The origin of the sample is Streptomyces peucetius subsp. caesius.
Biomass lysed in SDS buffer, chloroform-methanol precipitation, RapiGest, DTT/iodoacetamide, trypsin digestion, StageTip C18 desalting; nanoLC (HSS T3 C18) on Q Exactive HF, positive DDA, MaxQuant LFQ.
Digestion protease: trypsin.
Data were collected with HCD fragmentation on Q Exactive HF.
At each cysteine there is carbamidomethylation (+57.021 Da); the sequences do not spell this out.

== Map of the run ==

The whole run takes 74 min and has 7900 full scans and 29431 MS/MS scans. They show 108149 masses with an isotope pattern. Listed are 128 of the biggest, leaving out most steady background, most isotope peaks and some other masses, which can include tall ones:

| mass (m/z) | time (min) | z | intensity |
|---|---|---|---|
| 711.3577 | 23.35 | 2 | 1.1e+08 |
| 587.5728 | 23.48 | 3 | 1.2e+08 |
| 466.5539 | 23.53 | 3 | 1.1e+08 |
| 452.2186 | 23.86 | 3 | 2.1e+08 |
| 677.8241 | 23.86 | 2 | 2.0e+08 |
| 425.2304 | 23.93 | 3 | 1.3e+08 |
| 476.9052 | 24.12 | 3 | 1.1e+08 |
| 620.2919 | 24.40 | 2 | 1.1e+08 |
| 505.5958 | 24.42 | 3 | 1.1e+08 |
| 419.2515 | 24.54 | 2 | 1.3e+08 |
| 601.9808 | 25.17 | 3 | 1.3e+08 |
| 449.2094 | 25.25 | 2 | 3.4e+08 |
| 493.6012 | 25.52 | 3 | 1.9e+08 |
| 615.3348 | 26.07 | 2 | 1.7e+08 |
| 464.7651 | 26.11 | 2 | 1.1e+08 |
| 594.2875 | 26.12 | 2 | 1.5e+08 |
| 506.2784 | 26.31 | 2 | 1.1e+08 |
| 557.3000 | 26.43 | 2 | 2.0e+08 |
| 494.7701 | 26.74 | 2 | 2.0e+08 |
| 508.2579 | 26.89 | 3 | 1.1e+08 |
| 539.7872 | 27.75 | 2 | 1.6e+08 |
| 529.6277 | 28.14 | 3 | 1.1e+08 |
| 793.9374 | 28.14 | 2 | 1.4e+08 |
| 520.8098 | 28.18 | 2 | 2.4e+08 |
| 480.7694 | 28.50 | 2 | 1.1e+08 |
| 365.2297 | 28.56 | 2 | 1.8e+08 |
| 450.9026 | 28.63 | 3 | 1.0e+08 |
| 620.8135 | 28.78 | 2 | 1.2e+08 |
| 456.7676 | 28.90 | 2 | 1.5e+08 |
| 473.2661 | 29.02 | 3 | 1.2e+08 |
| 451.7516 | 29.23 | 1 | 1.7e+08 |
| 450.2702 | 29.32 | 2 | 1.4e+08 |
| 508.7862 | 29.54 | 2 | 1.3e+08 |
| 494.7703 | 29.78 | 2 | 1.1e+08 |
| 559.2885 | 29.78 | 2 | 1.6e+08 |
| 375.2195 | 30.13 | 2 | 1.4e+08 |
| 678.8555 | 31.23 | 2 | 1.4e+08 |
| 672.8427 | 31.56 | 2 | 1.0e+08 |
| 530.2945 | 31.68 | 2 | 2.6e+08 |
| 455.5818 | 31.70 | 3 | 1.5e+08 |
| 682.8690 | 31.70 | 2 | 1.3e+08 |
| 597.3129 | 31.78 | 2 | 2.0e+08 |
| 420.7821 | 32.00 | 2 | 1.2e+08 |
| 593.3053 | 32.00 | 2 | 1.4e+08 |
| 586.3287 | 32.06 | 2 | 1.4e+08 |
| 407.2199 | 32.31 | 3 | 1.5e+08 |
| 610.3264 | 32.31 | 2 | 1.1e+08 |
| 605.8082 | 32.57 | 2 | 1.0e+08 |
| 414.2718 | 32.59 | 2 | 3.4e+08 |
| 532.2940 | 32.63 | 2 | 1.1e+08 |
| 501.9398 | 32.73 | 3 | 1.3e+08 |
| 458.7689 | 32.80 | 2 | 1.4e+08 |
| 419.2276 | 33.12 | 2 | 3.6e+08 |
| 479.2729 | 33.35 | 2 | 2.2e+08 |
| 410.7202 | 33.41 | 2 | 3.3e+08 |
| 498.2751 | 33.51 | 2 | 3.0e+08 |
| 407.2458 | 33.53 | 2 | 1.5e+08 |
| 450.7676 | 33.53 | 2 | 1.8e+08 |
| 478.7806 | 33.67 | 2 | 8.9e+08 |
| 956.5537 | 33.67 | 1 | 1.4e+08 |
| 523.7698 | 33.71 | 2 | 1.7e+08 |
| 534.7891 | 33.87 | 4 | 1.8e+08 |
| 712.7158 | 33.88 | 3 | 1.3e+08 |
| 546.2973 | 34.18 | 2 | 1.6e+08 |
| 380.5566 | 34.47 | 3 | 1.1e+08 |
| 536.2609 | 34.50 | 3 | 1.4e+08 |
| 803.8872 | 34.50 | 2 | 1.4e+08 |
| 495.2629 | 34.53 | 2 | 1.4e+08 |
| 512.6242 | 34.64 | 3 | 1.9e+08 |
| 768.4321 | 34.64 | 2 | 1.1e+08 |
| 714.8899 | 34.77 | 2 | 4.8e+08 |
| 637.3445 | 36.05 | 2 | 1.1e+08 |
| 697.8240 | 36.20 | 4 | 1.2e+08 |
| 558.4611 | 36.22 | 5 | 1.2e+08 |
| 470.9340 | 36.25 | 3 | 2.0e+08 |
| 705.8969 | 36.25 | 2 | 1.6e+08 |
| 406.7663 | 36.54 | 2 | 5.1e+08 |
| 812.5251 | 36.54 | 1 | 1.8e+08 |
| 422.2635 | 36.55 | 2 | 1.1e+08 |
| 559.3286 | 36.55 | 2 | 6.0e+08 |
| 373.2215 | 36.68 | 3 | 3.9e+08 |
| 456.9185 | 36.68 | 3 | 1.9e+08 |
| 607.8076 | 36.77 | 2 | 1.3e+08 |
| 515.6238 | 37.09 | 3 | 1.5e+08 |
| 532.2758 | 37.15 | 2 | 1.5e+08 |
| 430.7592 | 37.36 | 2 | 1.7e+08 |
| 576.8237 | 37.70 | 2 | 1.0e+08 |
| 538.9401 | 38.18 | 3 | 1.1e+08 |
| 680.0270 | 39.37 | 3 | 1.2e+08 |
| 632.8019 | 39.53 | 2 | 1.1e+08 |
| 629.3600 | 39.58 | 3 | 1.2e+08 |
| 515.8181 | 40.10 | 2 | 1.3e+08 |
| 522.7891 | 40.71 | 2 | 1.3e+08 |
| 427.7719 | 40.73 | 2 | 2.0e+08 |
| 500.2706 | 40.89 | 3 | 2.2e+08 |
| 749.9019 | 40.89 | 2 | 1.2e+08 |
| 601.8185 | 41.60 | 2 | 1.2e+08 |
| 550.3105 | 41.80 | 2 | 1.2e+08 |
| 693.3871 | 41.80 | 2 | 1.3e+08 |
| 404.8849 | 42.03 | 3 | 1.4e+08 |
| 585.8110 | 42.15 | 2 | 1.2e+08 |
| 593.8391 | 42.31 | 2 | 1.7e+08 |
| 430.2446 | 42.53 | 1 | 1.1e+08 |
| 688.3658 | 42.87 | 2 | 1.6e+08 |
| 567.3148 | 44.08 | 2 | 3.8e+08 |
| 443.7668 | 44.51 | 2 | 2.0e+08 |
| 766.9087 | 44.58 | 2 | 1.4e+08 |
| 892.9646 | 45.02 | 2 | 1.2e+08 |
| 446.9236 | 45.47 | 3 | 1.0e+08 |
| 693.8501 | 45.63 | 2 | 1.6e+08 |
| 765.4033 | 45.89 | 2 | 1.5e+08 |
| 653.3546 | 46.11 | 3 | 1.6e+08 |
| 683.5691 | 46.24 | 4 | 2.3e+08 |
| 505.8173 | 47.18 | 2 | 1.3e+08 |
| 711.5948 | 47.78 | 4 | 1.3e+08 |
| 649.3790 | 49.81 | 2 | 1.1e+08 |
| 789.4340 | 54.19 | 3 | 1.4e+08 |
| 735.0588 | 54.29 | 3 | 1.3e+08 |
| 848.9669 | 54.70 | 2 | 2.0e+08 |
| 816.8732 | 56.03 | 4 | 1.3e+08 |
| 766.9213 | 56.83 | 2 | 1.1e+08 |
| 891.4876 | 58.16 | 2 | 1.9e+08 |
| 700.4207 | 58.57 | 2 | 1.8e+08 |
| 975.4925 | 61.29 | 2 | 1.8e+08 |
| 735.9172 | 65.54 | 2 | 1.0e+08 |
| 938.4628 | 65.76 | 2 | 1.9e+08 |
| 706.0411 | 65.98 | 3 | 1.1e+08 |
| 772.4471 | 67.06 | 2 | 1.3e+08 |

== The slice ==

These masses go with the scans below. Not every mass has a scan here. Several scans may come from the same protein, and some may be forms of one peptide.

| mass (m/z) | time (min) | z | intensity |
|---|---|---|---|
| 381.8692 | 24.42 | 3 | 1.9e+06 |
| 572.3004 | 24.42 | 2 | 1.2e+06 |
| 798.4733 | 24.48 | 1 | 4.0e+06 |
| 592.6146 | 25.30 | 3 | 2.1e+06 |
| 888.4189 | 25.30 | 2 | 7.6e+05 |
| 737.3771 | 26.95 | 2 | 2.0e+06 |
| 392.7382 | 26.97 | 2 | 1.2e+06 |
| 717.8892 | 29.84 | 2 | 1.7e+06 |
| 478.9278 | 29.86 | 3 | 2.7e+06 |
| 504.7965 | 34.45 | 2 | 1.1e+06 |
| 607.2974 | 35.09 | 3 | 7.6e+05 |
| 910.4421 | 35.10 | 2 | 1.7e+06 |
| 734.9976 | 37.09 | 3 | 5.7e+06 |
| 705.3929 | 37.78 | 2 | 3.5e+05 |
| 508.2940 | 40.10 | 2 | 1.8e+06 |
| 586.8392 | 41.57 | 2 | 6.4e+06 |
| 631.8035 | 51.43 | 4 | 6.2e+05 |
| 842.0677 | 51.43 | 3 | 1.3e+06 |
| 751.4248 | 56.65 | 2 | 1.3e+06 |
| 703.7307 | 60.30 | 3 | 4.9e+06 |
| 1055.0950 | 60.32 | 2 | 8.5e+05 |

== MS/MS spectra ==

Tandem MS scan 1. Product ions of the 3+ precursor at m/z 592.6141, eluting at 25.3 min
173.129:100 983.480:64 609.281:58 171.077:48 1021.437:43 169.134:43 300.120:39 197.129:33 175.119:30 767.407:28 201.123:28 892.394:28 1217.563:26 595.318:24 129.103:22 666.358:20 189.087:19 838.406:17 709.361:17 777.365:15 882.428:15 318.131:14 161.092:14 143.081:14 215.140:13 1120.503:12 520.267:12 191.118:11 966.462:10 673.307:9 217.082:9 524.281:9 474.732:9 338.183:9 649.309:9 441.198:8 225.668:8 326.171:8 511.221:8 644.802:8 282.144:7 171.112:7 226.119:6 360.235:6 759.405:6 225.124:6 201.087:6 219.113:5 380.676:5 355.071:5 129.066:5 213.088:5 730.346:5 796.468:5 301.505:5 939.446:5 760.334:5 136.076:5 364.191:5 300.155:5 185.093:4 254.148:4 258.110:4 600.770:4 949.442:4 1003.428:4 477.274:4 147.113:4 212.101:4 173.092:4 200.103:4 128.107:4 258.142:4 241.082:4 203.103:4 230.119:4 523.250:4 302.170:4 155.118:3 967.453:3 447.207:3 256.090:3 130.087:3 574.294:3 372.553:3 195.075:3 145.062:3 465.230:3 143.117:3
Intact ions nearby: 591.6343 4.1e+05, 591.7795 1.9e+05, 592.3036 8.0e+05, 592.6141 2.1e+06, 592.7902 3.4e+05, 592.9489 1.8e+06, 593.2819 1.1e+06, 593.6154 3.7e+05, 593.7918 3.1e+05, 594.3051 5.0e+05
Ion assignments: 175.119 -> y1 | 360.235 -> y3 | 520.267 -> y4 | 649.309 -> y5 | 777.365 -> y6 | 892.394 -> y7 | 1021.437 -> y8 | 511.221 -> y8++ | 1120.503 -> y9 | 1217.563 -> y10 | 609.281 -> y10++ | 644.802 -> y11++ | 673.307 -> y12++ | 189.087 -> b2 | 318.131 -> b3 | 760.334 -> y6-NH3 | 380.676 -> y6-NH3++ | 1003.428 -> y8-H2O | 600.770 -> y10-NH3++ | 171.077 -> b2-H2O | 300.120 -> b3-H2O | 161.092 -> a2 | 226.119 -> int. GAP | 282.144 -> int. EIG-H2O | 300.155 -> int. EIG | 326.171 -> int. PVE | 441.198 -> int. PVED
Ranking:
  STEIGAPVEDQECGKR	firm
Source protein: XRE family transcriptional regulator (OGH68_25325, A0ABY6IC70)
Probably co-isolated: TVTDTAGTVYR, charge 2, m/z 592.30; its peaks: 201.123 -> b2 | 302.170 -> b3 | 338.183 -> y2 | 595.318 -> y5 | 666.358 -> y6 | 767.407 -> y7 | 882.428 -> y8 | 983.480 -> y9

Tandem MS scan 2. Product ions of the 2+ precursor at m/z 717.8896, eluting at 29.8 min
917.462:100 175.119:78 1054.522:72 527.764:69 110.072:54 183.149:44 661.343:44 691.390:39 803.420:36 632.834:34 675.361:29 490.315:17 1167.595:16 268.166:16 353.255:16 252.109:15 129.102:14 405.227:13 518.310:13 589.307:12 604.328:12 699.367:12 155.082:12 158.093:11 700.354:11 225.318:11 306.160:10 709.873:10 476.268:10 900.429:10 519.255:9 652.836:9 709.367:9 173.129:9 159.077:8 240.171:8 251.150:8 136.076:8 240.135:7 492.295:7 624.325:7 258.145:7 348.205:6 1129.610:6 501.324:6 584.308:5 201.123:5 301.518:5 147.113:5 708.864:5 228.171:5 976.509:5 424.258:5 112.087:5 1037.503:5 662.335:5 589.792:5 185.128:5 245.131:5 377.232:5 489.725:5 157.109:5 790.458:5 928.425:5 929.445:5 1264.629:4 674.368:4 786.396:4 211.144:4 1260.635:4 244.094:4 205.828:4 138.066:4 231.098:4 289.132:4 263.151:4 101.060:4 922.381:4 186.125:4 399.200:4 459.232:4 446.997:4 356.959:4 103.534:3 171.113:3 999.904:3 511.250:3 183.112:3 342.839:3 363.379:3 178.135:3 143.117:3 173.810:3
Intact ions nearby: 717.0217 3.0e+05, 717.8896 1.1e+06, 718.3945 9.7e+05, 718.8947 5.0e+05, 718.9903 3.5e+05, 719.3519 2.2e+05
Ion assignments: 175.119 -> y1 | 306.160 -> y2 | 405.227 -> y3 | 476.268 -> y4 | 604.328 -> y5 | 675.361 -> y6 | 803.420 -> y7 | 917.462 -> y8 | 459.232 -> y8++ | 1054.522 -> y9 | 527.764 -> y9++ | 1167.595 -> y10 | 584.308 -> y10++ | 632.834 -> y11++ | 661.343 -> y12++ | 171.113 -> b2 | 268.166 -> b3 | 518.310 -> b5 | 1129.610 -> b11 | 157.109 -> y1-H2O | 158.093 -> y1-NH3 | 289.132 -> y2-NH3 | 786.396 -> y7-NH3 | 900.429 -> y8-NH3 | 1037.503 -> y9-NH3 | 519.255 -> y9-NH3++ | 624.325 -> y11-NH3++ | 652.836 -> y12-NH3++ | 143.117 -> a2 | 240.171 -> a3 | 490.315 -> a5 | 709.367 -> parent-NH3++ | 155.082 -> int. GP | 183.149 -> int. PI-CO | 211.144 -> int. PI | 251.150 -> int. IH | 252.109 -> int. HN | 348.205 -> int. PIH | 399.200 -> int. QAQA | 110.072 -> imm(H) | 112.087 -> imm(R-NH3) | 709.873 -> parent-NH3++ 13C
Ranking:
  IGPIHNQAQAVMR	firm
Source protein: AAA family ATPase (OGH68_20025, A0ABY6I9A1)

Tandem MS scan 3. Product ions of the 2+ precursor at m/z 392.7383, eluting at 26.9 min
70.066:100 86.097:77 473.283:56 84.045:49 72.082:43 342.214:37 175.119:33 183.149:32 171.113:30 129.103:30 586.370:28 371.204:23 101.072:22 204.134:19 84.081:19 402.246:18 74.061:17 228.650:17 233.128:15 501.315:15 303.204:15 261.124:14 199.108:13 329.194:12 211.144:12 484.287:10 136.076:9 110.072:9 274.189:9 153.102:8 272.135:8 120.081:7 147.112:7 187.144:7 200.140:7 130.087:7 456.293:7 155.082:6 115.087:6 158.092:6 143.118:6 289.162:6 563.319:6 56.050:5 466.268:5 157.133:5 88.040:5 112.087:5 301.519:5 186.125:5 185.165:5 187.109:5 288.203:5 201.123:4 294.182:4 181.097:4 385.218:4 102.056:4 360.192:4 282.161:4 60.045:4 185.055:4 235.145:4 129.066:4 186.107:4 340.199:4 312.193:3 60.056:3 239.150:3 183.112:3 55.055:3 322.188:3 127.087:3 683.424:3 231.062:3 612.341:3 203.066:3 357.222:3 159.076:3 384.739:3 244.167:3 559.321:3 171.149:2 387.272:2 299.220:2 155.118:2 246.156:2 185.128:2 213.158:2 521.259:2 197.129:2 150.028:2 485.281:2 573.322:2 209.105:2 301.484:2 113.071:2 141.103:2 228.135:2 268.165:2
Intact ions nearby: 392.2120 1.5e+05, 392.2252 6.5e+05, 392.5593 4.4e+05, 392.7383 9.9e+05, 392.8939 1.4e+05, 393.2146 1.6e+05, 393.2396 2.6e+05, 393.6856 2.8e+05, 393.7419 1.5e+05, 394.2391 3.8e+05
Ion assignments: 175.119 -> y1 | 289.162 -> y2 | 402.246 -> y3 | 473.283 -> y4 | 586.370 -> y5 | 683.424 -> y6 | 342.214 -> y6++ | 199.108 -> b2 | 312.193 -> b3 | 158.092 -> y1-NH3 | 272.135 -> y2-NH3 | 385.218 -> y3-NH3 | 181.097 -> b2-H2O | 294.182 -> b3-H2O | 74.061 -> a1 | 171.113 -> a2 | 157.133 -> int. LA-CO | 183.149 -> int. PL-CO | 185.128 -> int. LA | 200.140 -> int. IN-CO | 211.144 -> int. PL | 228.135 -> int. IN | 70.066 -> imm(P) | 86.097 -> imm(L/I) | 112.087 -> imm(R-NH3)
Ranking:
  TPLAINR	firm
Source protein: histidine kinase (OGH68_27985, A0ABY6ID38)
Probably co-isolated: VRDLQPYVGK, charge 3, m/z 392.22; its peaks: 147.112 -> y1 | 204.134 -> y2 | 303.204 -> y3 | 371.204 -> b3 | 466.268 -> y4 | 484.287 -> b4 | 563.319 -> y5

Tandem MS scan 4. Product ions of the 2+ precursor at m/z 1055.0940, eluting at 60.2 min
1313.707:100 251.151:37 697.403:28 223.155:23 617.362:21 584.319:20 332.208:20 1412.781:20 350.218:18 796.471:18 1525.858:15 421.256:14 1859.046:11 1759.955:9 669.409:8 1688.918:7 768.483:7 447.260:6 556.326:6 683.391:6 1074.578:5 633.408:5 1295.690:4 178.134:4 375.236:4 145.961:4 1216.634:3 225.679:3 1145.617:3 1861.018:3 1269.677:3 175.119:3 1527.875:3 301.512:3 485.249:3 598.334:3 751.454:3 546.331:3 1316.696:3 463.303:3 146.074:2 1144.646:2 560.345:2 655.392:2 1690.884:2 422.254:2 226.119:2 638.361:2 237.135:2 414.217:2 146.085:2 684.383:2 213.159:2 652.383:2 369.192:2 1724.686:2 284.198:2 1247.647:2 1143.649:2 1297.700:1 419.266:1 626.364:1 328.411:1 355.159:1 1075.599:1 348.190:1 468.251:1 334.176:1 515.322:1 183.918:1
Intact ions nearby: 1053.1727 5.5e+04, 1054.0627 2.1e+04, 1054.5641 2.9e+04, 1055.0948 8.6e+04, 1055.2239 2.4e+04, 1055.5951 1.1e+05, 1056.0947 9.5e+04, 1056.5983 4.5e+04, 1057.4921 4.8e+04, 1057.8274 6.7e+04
Ion assignments: 175.119 -> y1 | 375.236 -> y3 | 617.362 -> y5 | 1074.578 -> y10 | 1145.617 -> y11 | 1313.707 -> y13 | 1412.781 -> y14 | 1525.858 -> y15 | 1688.918 -> y16 | 1759.955 -> y17 | 251.151 -> b2 | 350.218 -> b3 | 421.256 -> b4 | 584.319 -> b5 | 697.403 -> b6 | 796.471 -> b7 | 1295.690 -> y13-H2O | 332.208 -> b3-H2O | 223.155 -> a2 | 556.326 -> a5 | 669.409 -> a6 | 213.159 -> int. LV | 284.198 -> int. LVA | 334.176 -> int. VAY | 348.190 -> int. AYL | 447.260 -> int. LVAY
Ranking:
  HLVAYLVPAAGTALDVE(me)TVR	good

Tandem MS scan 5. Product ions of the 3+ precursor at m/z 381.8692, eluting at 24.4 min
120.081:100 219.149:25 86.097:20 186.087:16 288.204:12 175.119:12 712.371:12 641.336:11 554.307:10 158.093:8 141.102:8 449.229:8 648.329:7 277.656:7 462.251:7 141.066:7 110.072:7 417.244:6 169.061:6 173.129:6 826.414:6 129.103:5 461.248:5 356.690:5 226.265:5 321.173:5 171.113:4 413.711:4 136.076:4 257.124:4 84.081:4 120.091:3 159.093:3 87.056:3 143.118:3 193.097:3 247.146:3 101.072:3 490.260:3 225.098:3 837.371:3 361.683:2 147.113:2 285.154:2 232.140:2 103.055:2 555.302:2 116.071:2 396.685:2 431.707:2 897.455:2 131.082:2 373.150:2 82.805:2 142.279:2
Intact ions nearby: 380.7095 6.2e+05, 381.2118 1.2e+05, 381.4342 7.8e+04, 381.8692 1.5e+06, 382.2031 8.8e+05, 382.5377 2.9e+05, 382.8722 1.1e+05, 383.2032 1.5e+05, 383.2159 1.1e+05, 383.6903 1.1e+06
Ion assignments: 175.119 -> y1 | 288.204 -> y2 | 417.244 -> y3 | 554.307 -> y4 | 277.656 -> y4++ | 641.336 -> y5 | 321.173 -> y5++ | 712.371 -> y6 | 356.690 -> y6++ | 826.414 -> y7 | 413.711 -> y7++ | 897.455 -> y8 | 449.229 -> y8++ | 247.146 -> b2 | 158.093 -> y1-NH3 | 219.149 -> a2 | 143.118 -> int. VA-CO | 171.113 -> int. VA | 186.087 -> int. AN | 225.098 -> int. SH | 257.124 -> int. ANA | 285.154 -> int. VAN | 86.097 -> imm(L/I) | 87.056 -> imm(N) | 110.072 -> imm(H) | 120.081 -> imm(F)
Ranking:
  FVANASHELR	firm
Source protein: histidine kinase (OGH68_27985, A0ABY6ID38)

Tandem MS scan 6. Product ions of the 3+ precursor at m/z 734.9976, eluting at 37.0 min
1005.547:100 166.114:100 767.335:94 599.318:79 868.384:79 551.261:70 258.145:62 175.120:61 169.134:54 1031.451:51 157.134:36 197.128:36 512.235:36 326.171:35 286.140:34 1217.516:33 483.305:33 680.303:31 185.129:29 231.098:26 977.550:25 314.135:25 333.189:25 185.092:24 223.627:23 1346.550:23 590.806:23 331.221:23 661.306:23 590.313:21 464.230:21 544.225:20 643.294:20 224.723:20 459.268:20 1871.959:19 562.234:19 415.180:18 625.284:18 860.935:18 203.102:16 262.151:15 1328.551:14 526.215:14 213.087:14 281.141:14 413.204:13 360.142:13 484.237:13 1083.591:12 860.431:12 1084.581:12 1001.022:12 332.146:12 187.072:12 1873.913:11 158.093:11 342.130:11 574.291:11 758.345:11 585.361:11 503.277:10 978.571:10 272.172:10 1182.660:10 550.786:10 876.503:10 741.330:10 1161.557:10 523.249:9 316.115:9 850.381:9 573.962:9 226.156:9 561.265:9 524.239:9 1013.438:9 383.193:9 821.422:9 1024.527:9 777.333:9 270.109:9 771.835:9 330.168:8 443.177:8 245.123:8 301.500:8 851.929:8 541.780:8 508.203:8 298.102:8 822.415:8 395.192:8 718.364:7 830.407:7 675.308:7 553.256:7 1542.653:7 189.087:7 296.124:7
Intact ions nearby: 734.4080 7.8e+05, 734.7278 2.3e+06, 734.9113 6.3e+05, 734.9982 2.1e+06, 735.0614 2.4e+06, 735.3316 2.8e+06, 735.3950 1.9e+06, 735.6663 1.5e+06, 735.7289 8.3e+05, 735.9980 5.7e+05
Ion assignments: none
Ranking: no confident match

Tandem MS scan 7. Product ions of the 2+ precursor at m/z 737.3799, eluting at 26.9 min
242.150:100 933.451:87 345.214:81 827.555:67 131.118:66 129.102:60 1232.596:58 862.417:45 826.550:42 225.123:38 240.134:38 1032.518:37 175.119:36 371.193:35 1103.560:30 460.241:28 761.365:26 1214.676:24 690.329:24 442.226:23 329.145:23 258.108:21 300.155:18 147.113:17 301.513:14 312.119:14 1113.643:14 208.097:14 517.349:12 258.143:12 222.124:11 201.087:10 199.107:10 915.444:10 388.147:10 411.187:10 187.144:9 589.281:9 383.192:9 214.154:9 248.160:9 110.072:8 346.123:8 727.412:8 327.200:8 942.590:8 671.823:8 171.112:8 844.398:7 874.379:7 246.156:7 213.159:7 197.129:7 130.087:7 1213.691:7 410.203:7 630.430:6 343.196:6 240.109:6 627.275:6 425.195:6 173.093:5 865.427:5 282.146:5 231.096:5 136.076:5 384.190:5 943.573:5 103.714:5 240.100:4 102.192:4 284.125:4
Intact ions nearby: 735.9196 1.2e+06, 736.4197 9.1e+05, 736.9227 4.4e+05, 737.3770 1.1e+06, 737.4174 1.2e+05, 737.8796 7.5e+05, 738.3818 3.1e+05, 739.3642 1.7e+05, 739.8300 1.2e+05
Ion assignments: 147.113 -> y1 | 248.160 -> y2 | 345.214 -> y3 | 460.241 -> y4 | 589.281 -> y5 | 690.329 -> y6 | 761.365 -> y7 | 862.417 -> y8 | 933.451 -> y9 | 1032.518 -> y10 | 1103.560 -> y11 | 1232.596 -> y12 | 242.150 -> b2 | 371.193 -> b3 | 442.226 -> b4 | 129.102 -> y1-H2O | 130.087 -> y1-NH3 | 327.200 -> y3-H2O | 844.398 -> y8-H2O | 915.444 -> y9-H2O | 671.823 -> y13-H2O++ | 225.123 -> b2-NH3 | 214.154 -> a2 | 343.196 -> a3 | 171.112 -> int. AV | 173.093 -> int. AT | 199.107 -> int. PT | 201.087 -> int. EA | 231.096 -> int. TE | 240.100 -> int. QE-H2O | 258.108 -> int. QE | 282.146 -> int. EAV-H2O | 300.155 -> int. EAV | 329.145 -> int. QEA | 346.123 -> int. TED
Ranking:
  LQEAVATATEDPTK	firm
Probably co-isolated: EKTGNDPVITLKR, charge 2, m/z 735.92; its peaks: 175.119 -> y1 | 258.143 -> b2 | 517.349 -> y4 | 630.430 -> y5 | 826.550 -> y7 | 1213.691 -> y11

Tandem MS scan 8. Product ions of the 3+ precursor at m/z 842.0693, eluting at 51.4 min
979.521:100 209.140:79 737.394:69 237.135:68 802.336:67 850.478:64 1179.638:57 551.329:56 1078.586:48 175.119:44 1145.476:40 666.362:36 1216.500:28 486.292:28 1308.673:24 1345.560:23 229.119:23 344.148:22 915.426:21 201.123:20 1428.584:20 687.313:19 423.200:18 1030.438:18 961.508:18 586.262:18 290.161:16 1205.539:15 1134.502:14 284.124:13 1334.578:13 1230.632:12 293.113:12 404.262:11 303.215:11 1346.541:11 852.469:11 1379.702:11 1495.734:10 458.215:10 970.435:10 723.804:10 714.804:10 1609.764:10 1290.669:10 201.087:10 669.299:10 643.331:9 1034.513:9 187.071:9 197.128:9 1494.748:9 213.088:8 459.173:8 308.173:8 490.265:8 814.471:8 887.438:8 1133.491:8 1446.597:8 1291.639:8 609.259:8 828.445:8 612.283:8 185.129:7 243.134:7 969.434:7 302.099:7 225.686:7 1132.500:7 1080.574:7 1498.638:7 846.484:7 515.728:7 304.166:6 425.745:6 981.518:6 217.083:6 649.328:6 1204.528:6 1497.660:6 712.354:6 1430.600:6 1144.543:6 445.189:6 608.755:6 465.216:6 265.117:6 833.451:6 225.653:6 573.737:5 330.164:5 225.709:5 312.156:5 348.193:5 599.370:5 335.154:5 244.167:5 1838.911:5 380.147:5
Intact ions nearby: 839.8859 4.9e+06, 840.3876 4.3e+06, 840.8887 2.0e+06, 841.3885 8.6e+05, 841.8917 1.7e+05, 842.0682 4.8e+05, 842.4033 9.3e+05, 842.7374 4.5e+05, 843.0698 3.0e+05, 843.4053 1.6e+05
Ion assignments: 175.119 -> y1 | 303.215 -> y2 | 404.262 -> y3 | 551.329 -> y4 | 666.362 -> y5 | 737.394 -> y6 | 850.478 -> y7 | 425.745 -> y7++ | 979.521 -> y8 | 490.265 -> y8++ | 1078.586 -> y9 | 1179.638 -> y10 | 1308.673 -> y11 | 1379.702 -> y12 | 1494.748 -> y13 | 1609.764 -> y14 | 1144.543 -> y20++ | 237.135 -> b2 | 308.173 -> b3 | 423.200 -> b4 | 586.262 -> b5 | 687.313 -> b6 | 802.336 -> b7 | 915.426 -> b8 | 458.215 -> b8++ | 1030.438 -> b9 | 515.728 -> b9++ | 1145.476 -> b10 | 1216.500 -> b11 | 608.755 -> b11++ | 1345.560 -> b12 | 1446.597 -> b13 | 723.804 -> b13++ | 649.328 -> y5-NH3 | 833.451 -> y7-NH3 | 961.508 -> y8-H2O | 1290.669 -> y11-H2O | 1291.639 -> y11-NH3 | 290.161 -> b3-H2O | 669.299 -> b6-H2O | 335.154 -> b6-H2O++ | 1428.584 -> b13-H2O | 714.804 -> b13-H2O++ | 209.140 -> a2 | 185.129 -> int. LA | 187.071 -> int. AD | 201.087 -> int. AE | 201.123 -> int. TV | 217.083 -> int. TD | 229.119 -> int. DL | 243.134 -> int. EL | 265.117 -> int. YT | 302.099 -> int. DDA | 312.156 -> int. TDL-H2O | 330.164 -> int. TDL | 344.148 -> int. DLD | 380.147 -> int. DYT | 459.173 -> int. DLDD | 609.259 -> b11++ 13C
Ranking:
  HVADYTDLDDAETVELADFTKR	firm

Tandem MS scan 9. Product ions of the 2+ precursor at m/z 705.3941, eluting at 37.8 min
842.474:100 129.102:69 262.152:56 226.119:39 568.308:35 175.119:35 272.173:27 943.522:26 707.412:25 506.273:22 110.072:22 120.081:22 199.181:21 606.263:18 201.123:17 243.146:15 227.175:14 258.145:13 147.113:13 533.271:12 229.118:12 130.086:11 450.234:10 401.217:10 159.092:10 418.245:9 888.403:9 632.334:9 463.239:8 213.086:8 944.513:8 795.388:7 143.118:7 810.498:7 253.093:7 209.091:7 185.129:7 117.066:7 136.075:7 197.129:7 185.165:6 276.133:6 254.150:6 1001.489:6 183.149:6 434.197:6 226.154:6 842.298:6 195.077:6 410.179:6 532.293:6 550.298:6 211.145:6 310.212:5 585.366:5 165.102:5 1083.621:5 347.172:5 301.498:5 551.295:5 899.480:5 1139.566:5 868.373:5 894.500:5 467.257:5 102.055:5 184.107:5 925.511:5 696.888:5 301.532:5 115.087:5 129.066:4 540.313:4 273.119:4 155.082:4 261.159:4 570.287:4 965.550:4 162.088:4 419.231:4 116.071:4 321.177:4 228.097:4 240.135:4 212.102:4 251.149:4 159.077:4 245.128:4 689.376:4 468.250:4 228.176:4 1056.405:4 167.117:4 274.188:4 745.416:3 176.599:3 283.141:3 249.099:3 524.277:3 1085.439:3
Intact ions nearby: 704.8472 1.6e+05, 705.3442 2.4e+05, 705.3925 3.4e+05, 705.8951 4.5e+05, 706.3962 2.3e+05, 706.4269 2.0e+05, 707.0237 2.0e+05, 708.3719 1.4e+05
Ion assignments: 175.119 -> y1 | 262.152 -> y2 | 434.197 -> y4 | 533.271 -> y5 | 632.334 -> y6 | 745.416 -> y7 | 842.474 -> y8 | 943.522 -> y9 | 467.257 -> b4 | 568.308 -> b5 | 245.128 -> y2-NH3 | 925.511 -> y9-H2O | 450.234 -> b4-NH3 | 550.298 -> b5-H2O | 197.129 -> a2 | 540.313 -> a5 | 696.888 -> parent-NH3++ | 310.212 -> int. PIV
Ranking:
  (pyro)-QINKTPIVVGDSR	firm

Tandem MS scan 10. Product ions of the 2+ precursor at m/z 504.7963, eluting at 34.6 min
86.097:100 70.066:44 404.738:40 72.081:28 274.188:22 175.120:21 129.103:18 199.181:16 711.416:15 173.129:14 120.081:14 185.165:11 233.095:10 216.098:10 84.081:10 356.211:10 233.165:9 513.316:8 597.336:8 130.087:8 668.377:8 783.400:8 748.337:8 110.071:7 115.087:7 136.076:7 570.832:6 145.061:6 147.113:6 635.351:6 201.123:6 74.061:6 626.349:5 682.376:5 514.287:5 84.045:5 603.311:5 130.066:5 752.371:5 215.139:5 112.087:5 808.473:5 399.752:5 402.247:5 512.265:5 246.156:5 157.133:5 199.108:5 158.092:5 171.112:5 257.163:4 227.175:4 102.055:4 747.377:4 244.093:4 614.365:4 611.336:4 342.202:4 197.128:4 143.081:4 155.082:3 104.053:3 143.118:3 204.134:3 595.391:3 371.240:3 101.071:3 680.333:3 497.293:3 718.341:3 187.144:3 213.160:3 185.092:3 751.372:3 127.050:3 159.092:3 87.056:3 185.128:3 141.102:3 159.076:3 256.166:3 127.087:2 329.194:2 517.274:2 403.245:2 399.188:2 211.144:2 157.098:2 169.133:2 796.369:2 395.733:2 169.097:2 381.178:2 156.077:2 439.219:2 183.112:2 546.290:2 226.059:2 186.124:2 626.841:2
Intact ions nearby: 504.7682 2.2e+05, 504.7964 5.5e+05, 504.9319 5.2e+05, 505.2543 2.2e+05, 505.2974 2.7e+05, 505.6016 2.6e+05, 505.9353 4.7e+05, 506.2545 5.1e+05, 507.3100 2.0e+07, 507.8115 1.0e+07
Ion assignments: 175.120 -> y1 | 513.316 -> y4 | 257.163 -> y4++ | 614.365 -> y5 | 711.416 -> y6 | 356.211 -> y6++ | 808.473 -> y7 | 404.738 -> y7++ | 201.123 -> b2 | 158.092 -> y1-NH3 | 597.336 -> y5-NH3 | 395.733 -> y7-H2O++ | 183.112 -> b2-H2O | 173.129 -> a2 | 70.066 -> imm(P) | 74.061 -> imm(T) | 84.045 -> imm(Q-NH3) | 86.097 -> imm(L/I) | 101.071 -> imm(Q) | 112.087 -> imm(R-NH3)
Ranking:
  SLPPTPLQR	good
Source protein: Amino acid ABC transporter permease (OGH68_24615, A0ABY6IBF1)
Probably co-isolated: AAIAYDIGGR, charge 2, m/z 503.77; its peaks: 143.081 -> b2 | 256.166 -> b3 | 402.247 -> y4 | 517.274 -> y5 | 751.372 -> y7

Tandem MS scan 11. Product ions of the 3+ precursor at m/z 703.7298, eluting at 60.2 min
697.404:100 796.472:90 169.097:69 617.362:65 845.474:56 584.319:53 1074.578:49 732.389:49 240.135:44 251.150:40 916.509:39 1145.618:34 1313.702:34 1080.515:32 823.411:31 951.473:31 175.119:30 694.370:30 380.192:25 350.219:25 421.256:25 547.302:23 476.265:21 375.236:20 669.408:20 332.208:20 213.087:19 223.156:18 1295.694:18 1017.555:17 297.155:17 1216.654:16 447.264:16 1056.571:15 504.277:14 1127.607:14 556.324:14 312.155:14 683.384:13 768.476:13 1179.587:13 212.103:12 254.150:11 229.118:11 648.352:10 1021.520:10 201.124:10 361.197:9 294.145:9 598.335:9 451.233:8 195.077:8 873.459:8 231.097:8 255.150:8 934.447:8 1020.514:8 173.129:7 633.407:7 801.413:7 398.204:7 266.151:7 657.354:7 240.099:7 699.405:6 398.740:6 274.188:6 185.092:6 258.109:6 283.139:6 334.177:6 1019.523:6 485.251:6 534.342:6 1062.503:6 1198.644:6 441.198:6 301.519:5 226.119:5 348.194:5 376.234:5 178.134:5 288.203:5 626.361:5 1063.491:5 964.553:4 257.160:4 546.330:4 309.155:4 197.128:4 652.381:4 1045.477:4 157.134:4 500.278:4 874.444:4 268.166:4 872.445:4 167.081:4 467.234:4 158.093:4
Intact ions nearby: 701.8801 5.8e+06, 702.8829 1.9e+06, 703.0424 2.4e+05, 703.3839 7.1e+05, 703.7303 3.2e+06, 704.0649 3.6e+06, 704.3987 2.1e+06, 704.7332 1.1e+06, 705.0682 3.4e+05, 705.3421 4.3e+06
The same neutral mass as scan 4, in a different charge state and at about the same time. Recurring here: scan 4's b6, b7, y1, y3, y5, y10, y11 and y13.
Ion assignments: 175.119 -> y1 | 274.188 -> y2 | 375.236 -> y3 | 617.362 -> y5 | 732.389 -> y6 | 845.474 -> y7 | 916.509 -> y8 | 1017.555 -> y9 | 1074.578 -> y10 | 1145.618 -> y11 | 1216.654 -> y12 | 1313.702 -> y13 | 657.354 -> y13++ | 251.150 -> b2 | 350.219 -> b3 | 421.256 -> b4 | 584.319 -> b5 | 697.404 -> b6 | 796.472 -> b7 | 398.740 -> b7++ | 447.264 -> b8++ | 964.553 -> b9 | 158.093 -> y1-NH3 | 257.160 -> y2-NH3 | 500.278 -> y4-H2O | 1056.571 -> y10-H2O | 1127.607 -> y11-H2O | 1198.644 -> y12-H2O | 1295.694 -> y13-H2O | 648.352 -> y13-H2O++ | 332.208 -> b3-H2O | 223.156 -> a2 | 556.324 -> a5 | 669.408 -> a6 | 768.476 -> a7 | 169.097 -> int. PA | 173.129 -> int. TV-CO | 197.128 -> int. VP | 201.124 -> int. TV | 229.118 -> int. LD | 240.135 -> int. PAA | 268.166 -> int. VPA | 297.155 -> int. PAAG | 334.177 -> int. VAY | 348.194 -> int. AYL | 398.204 -> int. PAAGT
Ranking:
  HLVAYLVPAAGTALDVE(me)TVR	tentative
  HLVAYLVPAAGTALD(me)VETVR	speculative
The fragments leave the site open.

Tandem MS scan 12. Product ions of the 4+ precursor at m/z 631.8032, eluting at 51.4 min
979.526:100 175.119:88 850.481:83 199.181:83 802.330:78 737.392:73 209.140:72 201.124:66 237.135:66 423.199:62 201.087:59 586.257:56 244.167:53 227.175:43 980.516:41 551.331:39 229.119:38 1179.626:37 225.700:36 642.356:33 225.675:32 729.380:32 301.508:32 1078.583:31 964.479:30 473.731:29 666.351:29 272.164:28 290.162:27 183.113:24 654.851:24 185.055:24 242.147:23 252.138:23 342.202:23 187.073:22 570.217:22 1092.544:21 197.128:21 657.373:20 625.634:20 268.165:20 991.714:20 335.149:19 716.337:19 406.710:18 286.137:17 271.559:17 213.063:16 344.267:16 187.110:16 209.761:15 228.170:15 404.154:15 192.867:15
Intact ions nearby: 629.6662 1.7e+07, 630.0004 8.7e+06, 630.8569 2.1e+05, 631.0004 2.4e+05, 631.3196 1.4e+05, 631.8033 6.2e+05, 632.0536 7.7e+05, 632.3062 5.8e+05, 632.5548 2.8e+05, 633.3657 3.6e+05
The same neutral mass as scan 8, at another charge and at about the same time. Shared peaks include scan 8's y1, y4, y5, y6, y7, y8, y9 and y10.
Ion assignments: 175.119 -> y1 | 551.331 -> y4 | 666.351 -> y5 | 737.392 -> y6 | 850.481 -> y7 | 979.526 -> y8 | 1078.583 -> y9 | 1179.626 -> y10 | 654.851 -> y11++ | 237.135 -> b2 | 423.199 -> b4 | 586.257 -> b5 | 802.330 -> b7 | 290.162 -> b3-H2O | 335.149 -> b6-H2O++ | 209.140 -> a2 | 183.113 -> int. TV-H2O | 187.073 -> int. AD | 201.087 -> int. AE | 201.124 -> int. TV | 229.119 -> int. DL | 286.137 -> int. VAD | 342.202 -> int. VEL
Ranking:
  HVADYTDLDDAETVELADFTKR	firm

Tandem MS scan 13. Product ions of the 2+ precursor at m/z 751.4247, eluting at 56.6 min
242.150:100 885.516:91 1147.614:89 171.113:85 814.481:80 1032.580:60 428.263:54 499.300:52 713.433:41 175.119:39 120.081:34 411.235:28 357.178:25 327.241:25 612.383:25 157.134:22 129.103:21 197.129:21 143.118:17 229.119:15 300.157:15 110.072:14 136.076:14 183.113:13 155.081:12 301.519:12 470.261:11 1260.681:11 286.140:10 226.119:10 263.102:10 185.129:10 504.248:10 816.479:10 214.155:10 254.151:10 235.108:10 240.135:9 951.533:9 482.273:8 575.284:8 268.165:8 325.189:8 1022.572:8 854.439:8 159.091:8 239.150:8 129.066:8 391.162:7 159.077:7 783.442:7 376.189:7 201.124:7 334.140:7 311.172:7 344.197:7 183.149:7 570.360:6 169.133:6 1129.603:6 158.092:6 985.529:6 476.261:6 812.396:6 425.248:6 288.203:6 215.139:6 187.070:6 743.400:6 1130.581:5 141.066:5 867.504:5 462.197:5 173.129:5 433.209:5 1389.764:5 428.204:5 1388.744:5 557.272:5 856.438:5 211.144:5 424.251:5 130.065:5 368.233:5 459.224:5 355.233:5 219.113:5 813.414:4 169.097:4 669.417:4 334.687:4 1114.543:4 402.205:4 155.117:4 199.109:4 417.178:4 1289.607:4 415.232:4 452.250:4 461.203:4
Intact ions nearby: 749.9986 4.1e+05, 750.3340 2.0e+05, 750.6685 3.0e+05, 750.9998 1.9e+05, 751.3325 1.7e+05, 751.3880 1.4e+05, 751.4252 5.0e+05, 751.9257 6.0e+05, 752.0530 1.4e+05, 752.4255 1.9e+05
Ion assignments: 175.119 -> y1 | 428.263 -> y4 | 499.300 -> y5 | 612.383 -> y6 | 713.433 -> y7 | 814.481 -> y8 | 885.516 -> y9 | 1032.580 -> y10 | 1147.614 -> y11 | 1388.744 -> y14 | 171.113 -> b2 | 242.150 -> b3 | 355.233 -> b4 | 470.261 -> b5 | 158.092 -> y1-NH3 | 411.235 -> y4-NH3 | 482.273 -> y5-NH3 | 867.504 -> y9-H2O | 1129.603 -> y11-H2O | 1130.581 -> y11-NH3 | 452.250 -> b5-H2O | 985.529 -> b10-H2O | 143.118 -> a2 | 214.155 -> a3 | 327.241 -> a4 | 129.066 -> int. GA | 155.081 -> int. PG | 157.134 -> int. AI-CO | 169.097 -> int. AP | 185.129 -> int. AI | 197.129 -> int. TI-H2O | 201.124 -> int. ID-CO | 215.139 -> int. TI | 219.113 -> int. FA | 226.119 -> int. APG | 229.119 -> int. ID | 235.108 -> int. DF-CO | 254.151 -> int. PGV | 263.102 -> int. DF | 300.157 -> int. AID | 325.189 -> int. APGV | 334.140 -> int. DFA | 357.178 -> int. GAID | 376.189 -> int. IDF | 120.081 -> imm(F)
Ranking:
  IGAIDFATTIAPGVR	firm
Source protein: AAA family ATPase (OGH68_20025, A0ABY6I9A1)

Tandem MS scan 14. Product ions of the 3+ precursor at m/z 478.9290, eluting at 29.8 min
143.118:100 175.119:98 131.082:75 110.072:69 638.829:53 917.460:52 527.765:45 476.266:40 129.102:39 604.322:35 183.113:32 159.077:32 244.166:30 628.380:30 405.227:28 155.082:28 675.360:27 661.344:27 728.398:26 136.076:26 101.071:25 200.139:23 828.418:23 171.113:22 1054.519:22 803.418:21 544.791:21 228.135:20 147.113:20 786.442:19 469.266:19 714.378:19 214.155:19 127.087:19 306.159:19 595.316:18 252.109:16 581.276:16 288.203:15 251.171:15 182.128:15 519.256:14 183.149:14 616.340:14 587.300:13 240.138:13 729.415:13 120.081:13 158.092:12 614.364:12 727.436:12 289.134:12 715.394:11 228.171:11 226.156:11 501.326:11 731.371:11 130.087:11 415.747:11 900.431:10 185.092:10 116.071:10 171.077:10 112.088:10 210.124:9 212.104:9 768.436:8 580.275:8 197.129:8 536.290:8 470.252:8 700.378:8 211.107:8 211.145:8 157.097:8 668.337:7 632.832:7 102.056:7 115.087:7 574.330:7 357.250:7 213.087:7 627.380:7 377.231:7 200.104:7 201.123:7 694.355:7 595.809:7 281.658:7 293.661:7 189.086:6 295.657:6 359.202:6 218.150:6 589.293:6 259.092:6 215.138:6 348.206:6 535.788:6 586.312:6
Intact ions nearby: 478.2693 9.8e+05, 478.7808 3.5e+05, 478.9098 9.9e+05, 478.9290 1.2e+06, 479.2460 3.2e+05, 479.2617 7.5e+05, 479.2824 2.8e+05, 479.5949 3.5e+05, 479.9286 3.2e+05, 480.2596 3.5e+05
Same neutral mass as scan 2, in a different charge state and at about the same time. Shared peaks include scan 2's y5, y6, y7, y8, y9, y9++, y11++ and y12++.
Ion assignments: 175.119 -> y1 | 306.159 -> y2 | 405.227 -> y3 | 476.266 -> y4 | 604.322 -> y5 | 675.360 -> y6 | 803.418 -> y7 | 917.460 -> y8 | 1054.519 -> y9 | 527.765 -> y9++ | 632.832 -> y11++ | 661.344 -> y12++ | 171.113 -> b2 | 158.092 -> y1-NH3 | 289.134 -> y2-NH3 | 587.300 -> y5-NH3 | 900.431 -> y8-NH3 | 143.118 -> a2 | 101.071 -> imm(Q) | 110.072 -> imm(H) | 112.088 -> imm(R-NH3)
Ranking:
  IGPIHNQAQAVMR	firm
Source protein: AAA family ATPase (OGH68_20025, A0ABY6I9A1)

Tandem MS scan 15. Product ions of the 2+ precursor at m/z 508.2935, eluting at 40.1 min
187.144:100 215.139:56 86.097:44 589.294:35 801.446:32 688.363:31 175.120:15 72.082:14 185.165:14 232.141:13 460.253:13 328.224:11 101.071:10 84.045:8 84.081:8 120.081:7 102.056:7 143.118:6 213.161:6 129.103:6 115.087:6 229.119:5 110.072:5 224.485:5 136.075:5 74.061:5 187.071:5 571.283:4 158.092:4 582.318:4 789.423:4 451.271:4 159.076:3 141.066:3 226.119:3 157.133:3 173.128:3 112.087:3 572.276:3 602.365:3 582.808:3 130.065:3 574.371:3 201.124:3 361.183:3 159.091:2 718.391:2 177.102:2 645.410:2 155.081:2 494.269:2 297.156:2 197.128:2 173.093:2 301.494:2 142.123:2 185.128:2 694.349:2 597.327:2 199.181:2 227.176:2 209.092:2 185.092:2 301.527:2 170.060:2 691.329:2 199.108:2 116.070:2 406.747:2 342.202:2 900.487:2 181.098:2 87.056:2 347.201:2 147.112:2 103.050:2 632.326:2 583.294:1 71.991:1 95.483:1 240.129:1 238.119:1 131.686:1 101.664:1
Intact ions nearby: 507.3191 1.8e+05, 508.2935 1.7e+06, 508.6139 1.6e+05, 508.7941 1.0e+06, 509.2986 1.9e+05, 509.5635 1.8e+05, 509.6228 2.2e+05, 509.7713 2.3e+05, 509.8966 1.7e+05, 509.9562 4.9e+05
Ion assignments: 175.120 -> y1 | 232.141 -> y2 | 361.183 -> y3 | 460.253 -> y4 | 589.294 -> y5 | 688.363 -> y6 | 801.446 -> y7 | 215.139 -> b2 | 328.224 -> b3 | 158.092 -> y1-NH3 | 571.283 -> y5-H2O | 197.128 -> b2-H2O | 74.061 -> a1 | 187.144 -> a2 | 159.076 -> int. EG-CO | 185.165 -> int. LV-CO | 187.071 -> int. EG | 199.181 -> int. LL-CO | 201.124 -> int. VE-CO | 213.161 -> int. LV | 227.176 -> int. LL | 229.119 -> int. VE | 342.202 -> int. LVE | 72.082 -> imm(V) | 84.045 -> imm(E-H2O) | 86.097 -> imm(L/I) | 102.056 -> imm(E) | 112.087 -> imm(R-NH3)
Ranking:
  TLLVEVEGR	firm
Source protein: AAA family ATPase (OGH68_20025, A0ABY6I9A1)

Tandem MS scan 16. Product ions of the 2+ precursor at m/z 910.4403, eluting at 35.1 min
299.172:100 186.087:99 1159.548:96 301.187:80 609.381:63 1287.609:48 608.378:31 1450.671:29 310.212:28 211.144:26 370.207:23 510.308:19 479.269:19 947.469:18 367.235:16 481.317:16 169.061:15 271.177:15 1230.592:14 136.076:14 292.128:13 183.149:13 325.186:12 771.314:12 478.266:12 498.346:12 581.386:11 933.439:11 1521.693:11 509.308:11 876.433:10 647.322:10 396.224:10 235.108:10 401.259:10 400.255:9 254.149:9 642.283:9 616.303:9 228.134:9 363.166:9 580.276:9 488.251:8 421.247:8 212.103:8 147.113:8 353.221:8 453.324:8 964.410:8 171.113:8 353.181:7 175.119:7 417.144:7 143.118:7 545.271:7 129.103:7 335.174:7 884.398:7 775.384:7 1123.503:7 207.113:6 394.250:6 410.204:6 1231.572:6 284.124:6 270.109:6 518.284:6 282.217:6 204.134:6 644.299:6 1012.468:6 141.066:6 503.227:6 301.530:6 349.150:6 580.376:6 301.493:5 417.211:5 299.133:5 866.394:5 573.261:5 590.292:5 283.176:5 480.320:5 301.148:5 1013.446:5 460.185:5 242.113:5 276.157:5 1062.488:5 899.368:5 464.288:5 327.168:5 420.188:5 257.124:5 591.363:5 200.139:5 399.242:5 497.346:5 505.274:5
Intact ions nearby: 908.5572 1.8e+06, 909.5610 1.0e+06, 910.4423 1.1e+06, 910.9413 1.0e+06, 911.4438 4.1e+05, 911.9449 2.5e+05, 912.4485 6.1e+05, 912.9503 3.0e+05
Ion assignments: 147.113 -> y1 | 276.157 -> y2 | 518.284 -> y4 | 647.322 -> y5 | 775.384 -> y6 | 876.433 -> y7 | 947.469 -> y8 | 1062.488 -> y9 | 1159.548 -> y10 | 580.276 -> y10++ | 1230.592 -> y11 | 1287.609 -> y12 | 644.299 -> y12++ | 1450.671 -> y13 | 1521.693 -> y14 | 186.087 -> b2 | 299.172 -> b3 | 370.207 -> b4 | 590.292 -> b6 | 129.103 -> y1-H2O | 866.394 -> y16-NH3++ | 169.061 -> b2-NH3 | 353.181 -> b4-NH3 | 573.261 -> b6-NH3 | 271.177 -> a3 | 200.139 -> int. NI-CO | 207.113 -> int. AY-CO | 228.134 -> int. NI | 235.108 -> int. AY | 284.124 -> int. APD | 292.128 -> int. AYG | 301.148 -> int. ATQ | 363.166 -> int. AYGA | 136.076 -> imm(Y)
Ranking:
  ANIAYGAPDATQEEIEK	firm

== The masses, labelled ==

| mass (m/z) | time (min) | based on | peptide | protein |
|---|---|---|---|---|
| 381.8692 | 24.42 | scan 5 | FVANASHELR | histidine kinase (A0ABY6ID38) |
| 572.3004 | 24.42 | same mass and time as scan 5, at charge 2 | FVANASHELR | histidine kinase (A0ABY6ID38) |
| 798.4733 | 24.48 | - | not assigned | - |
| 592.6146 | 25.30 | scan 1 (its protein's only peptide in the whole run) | STEIGAPVEDQECGKR | XRE family transcriptional regulator (A0ABY6IC70) (rests on one peptide) |
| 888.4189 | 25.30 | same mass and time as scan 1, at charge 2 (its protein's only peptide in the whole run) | STEIGAPVEDQECGKR | XRE family transcriptional regulator (A0ABY6IC70) (rests on one peptide) |
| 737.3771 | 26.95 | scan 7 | LQEAVATATEDPTK | - |
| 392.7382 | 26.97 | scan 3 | TPLAINR | histidine kinase (A0ABY6ID38) |
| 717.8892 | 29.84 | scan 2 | IGPIHNQAQAVMR | AAA family ATPase (A0ABY6I9A1) |
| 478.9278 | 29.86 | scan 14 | IGPIHNQAQAVMR | AAA family ATPase (A0ABY6I9A1) |
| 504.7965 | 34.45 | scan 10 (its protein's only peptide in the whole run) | SLPPTPLQR | Amino acid ABC transporter permease (A0ABY6IBF1) (rests on one peptide) |
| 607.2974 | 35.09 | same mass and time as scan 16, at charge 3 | ANIAYGAPDATQEEIEK | - |
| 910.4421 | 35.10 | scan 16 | ANIAYGAPDATQEEIEK | - |
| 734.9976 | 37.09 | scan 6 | not assigned | - |
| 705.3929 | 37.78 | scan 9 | (pyro)-QINKTPIVVGDSR | - |
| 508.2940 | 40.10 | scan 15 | TLLVEVEGR | AAA family ATPase (A0ABY6I9A1) |
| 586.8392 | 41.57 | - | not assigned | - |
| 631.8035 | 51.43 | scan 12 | HVADYTDLDDAETVELADFTKR | - |
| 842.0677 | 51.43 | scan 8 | HVADYTDLDDAETVELADFTKR | - |
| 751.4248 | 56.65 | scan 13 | IGAIDFATTIAPGVR | AAA family ATPase (A0ABY6I9A1) |
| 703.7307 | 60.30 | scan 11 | HLVAYLVPAAGTALDVE(me)TVR (uncertain) | - |
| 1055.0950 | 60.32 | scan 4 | HLVAYLVPAAGTALDVE(me)TVR | - |

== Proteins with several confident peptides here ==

- Scans 2, 13, 14 and 15: 3 peptides of AAA family ATPase (OGH68_20025, A0ABY6I9A1). These scans cover residues 33-41, 100-114 and 166-178 of its 320 residues.
- Scans 3 and 5: 2 peptides of histidine kinase (OGH68_27985, A0ABY6ID38). These scans cover residues 196-212 of its 411 residues.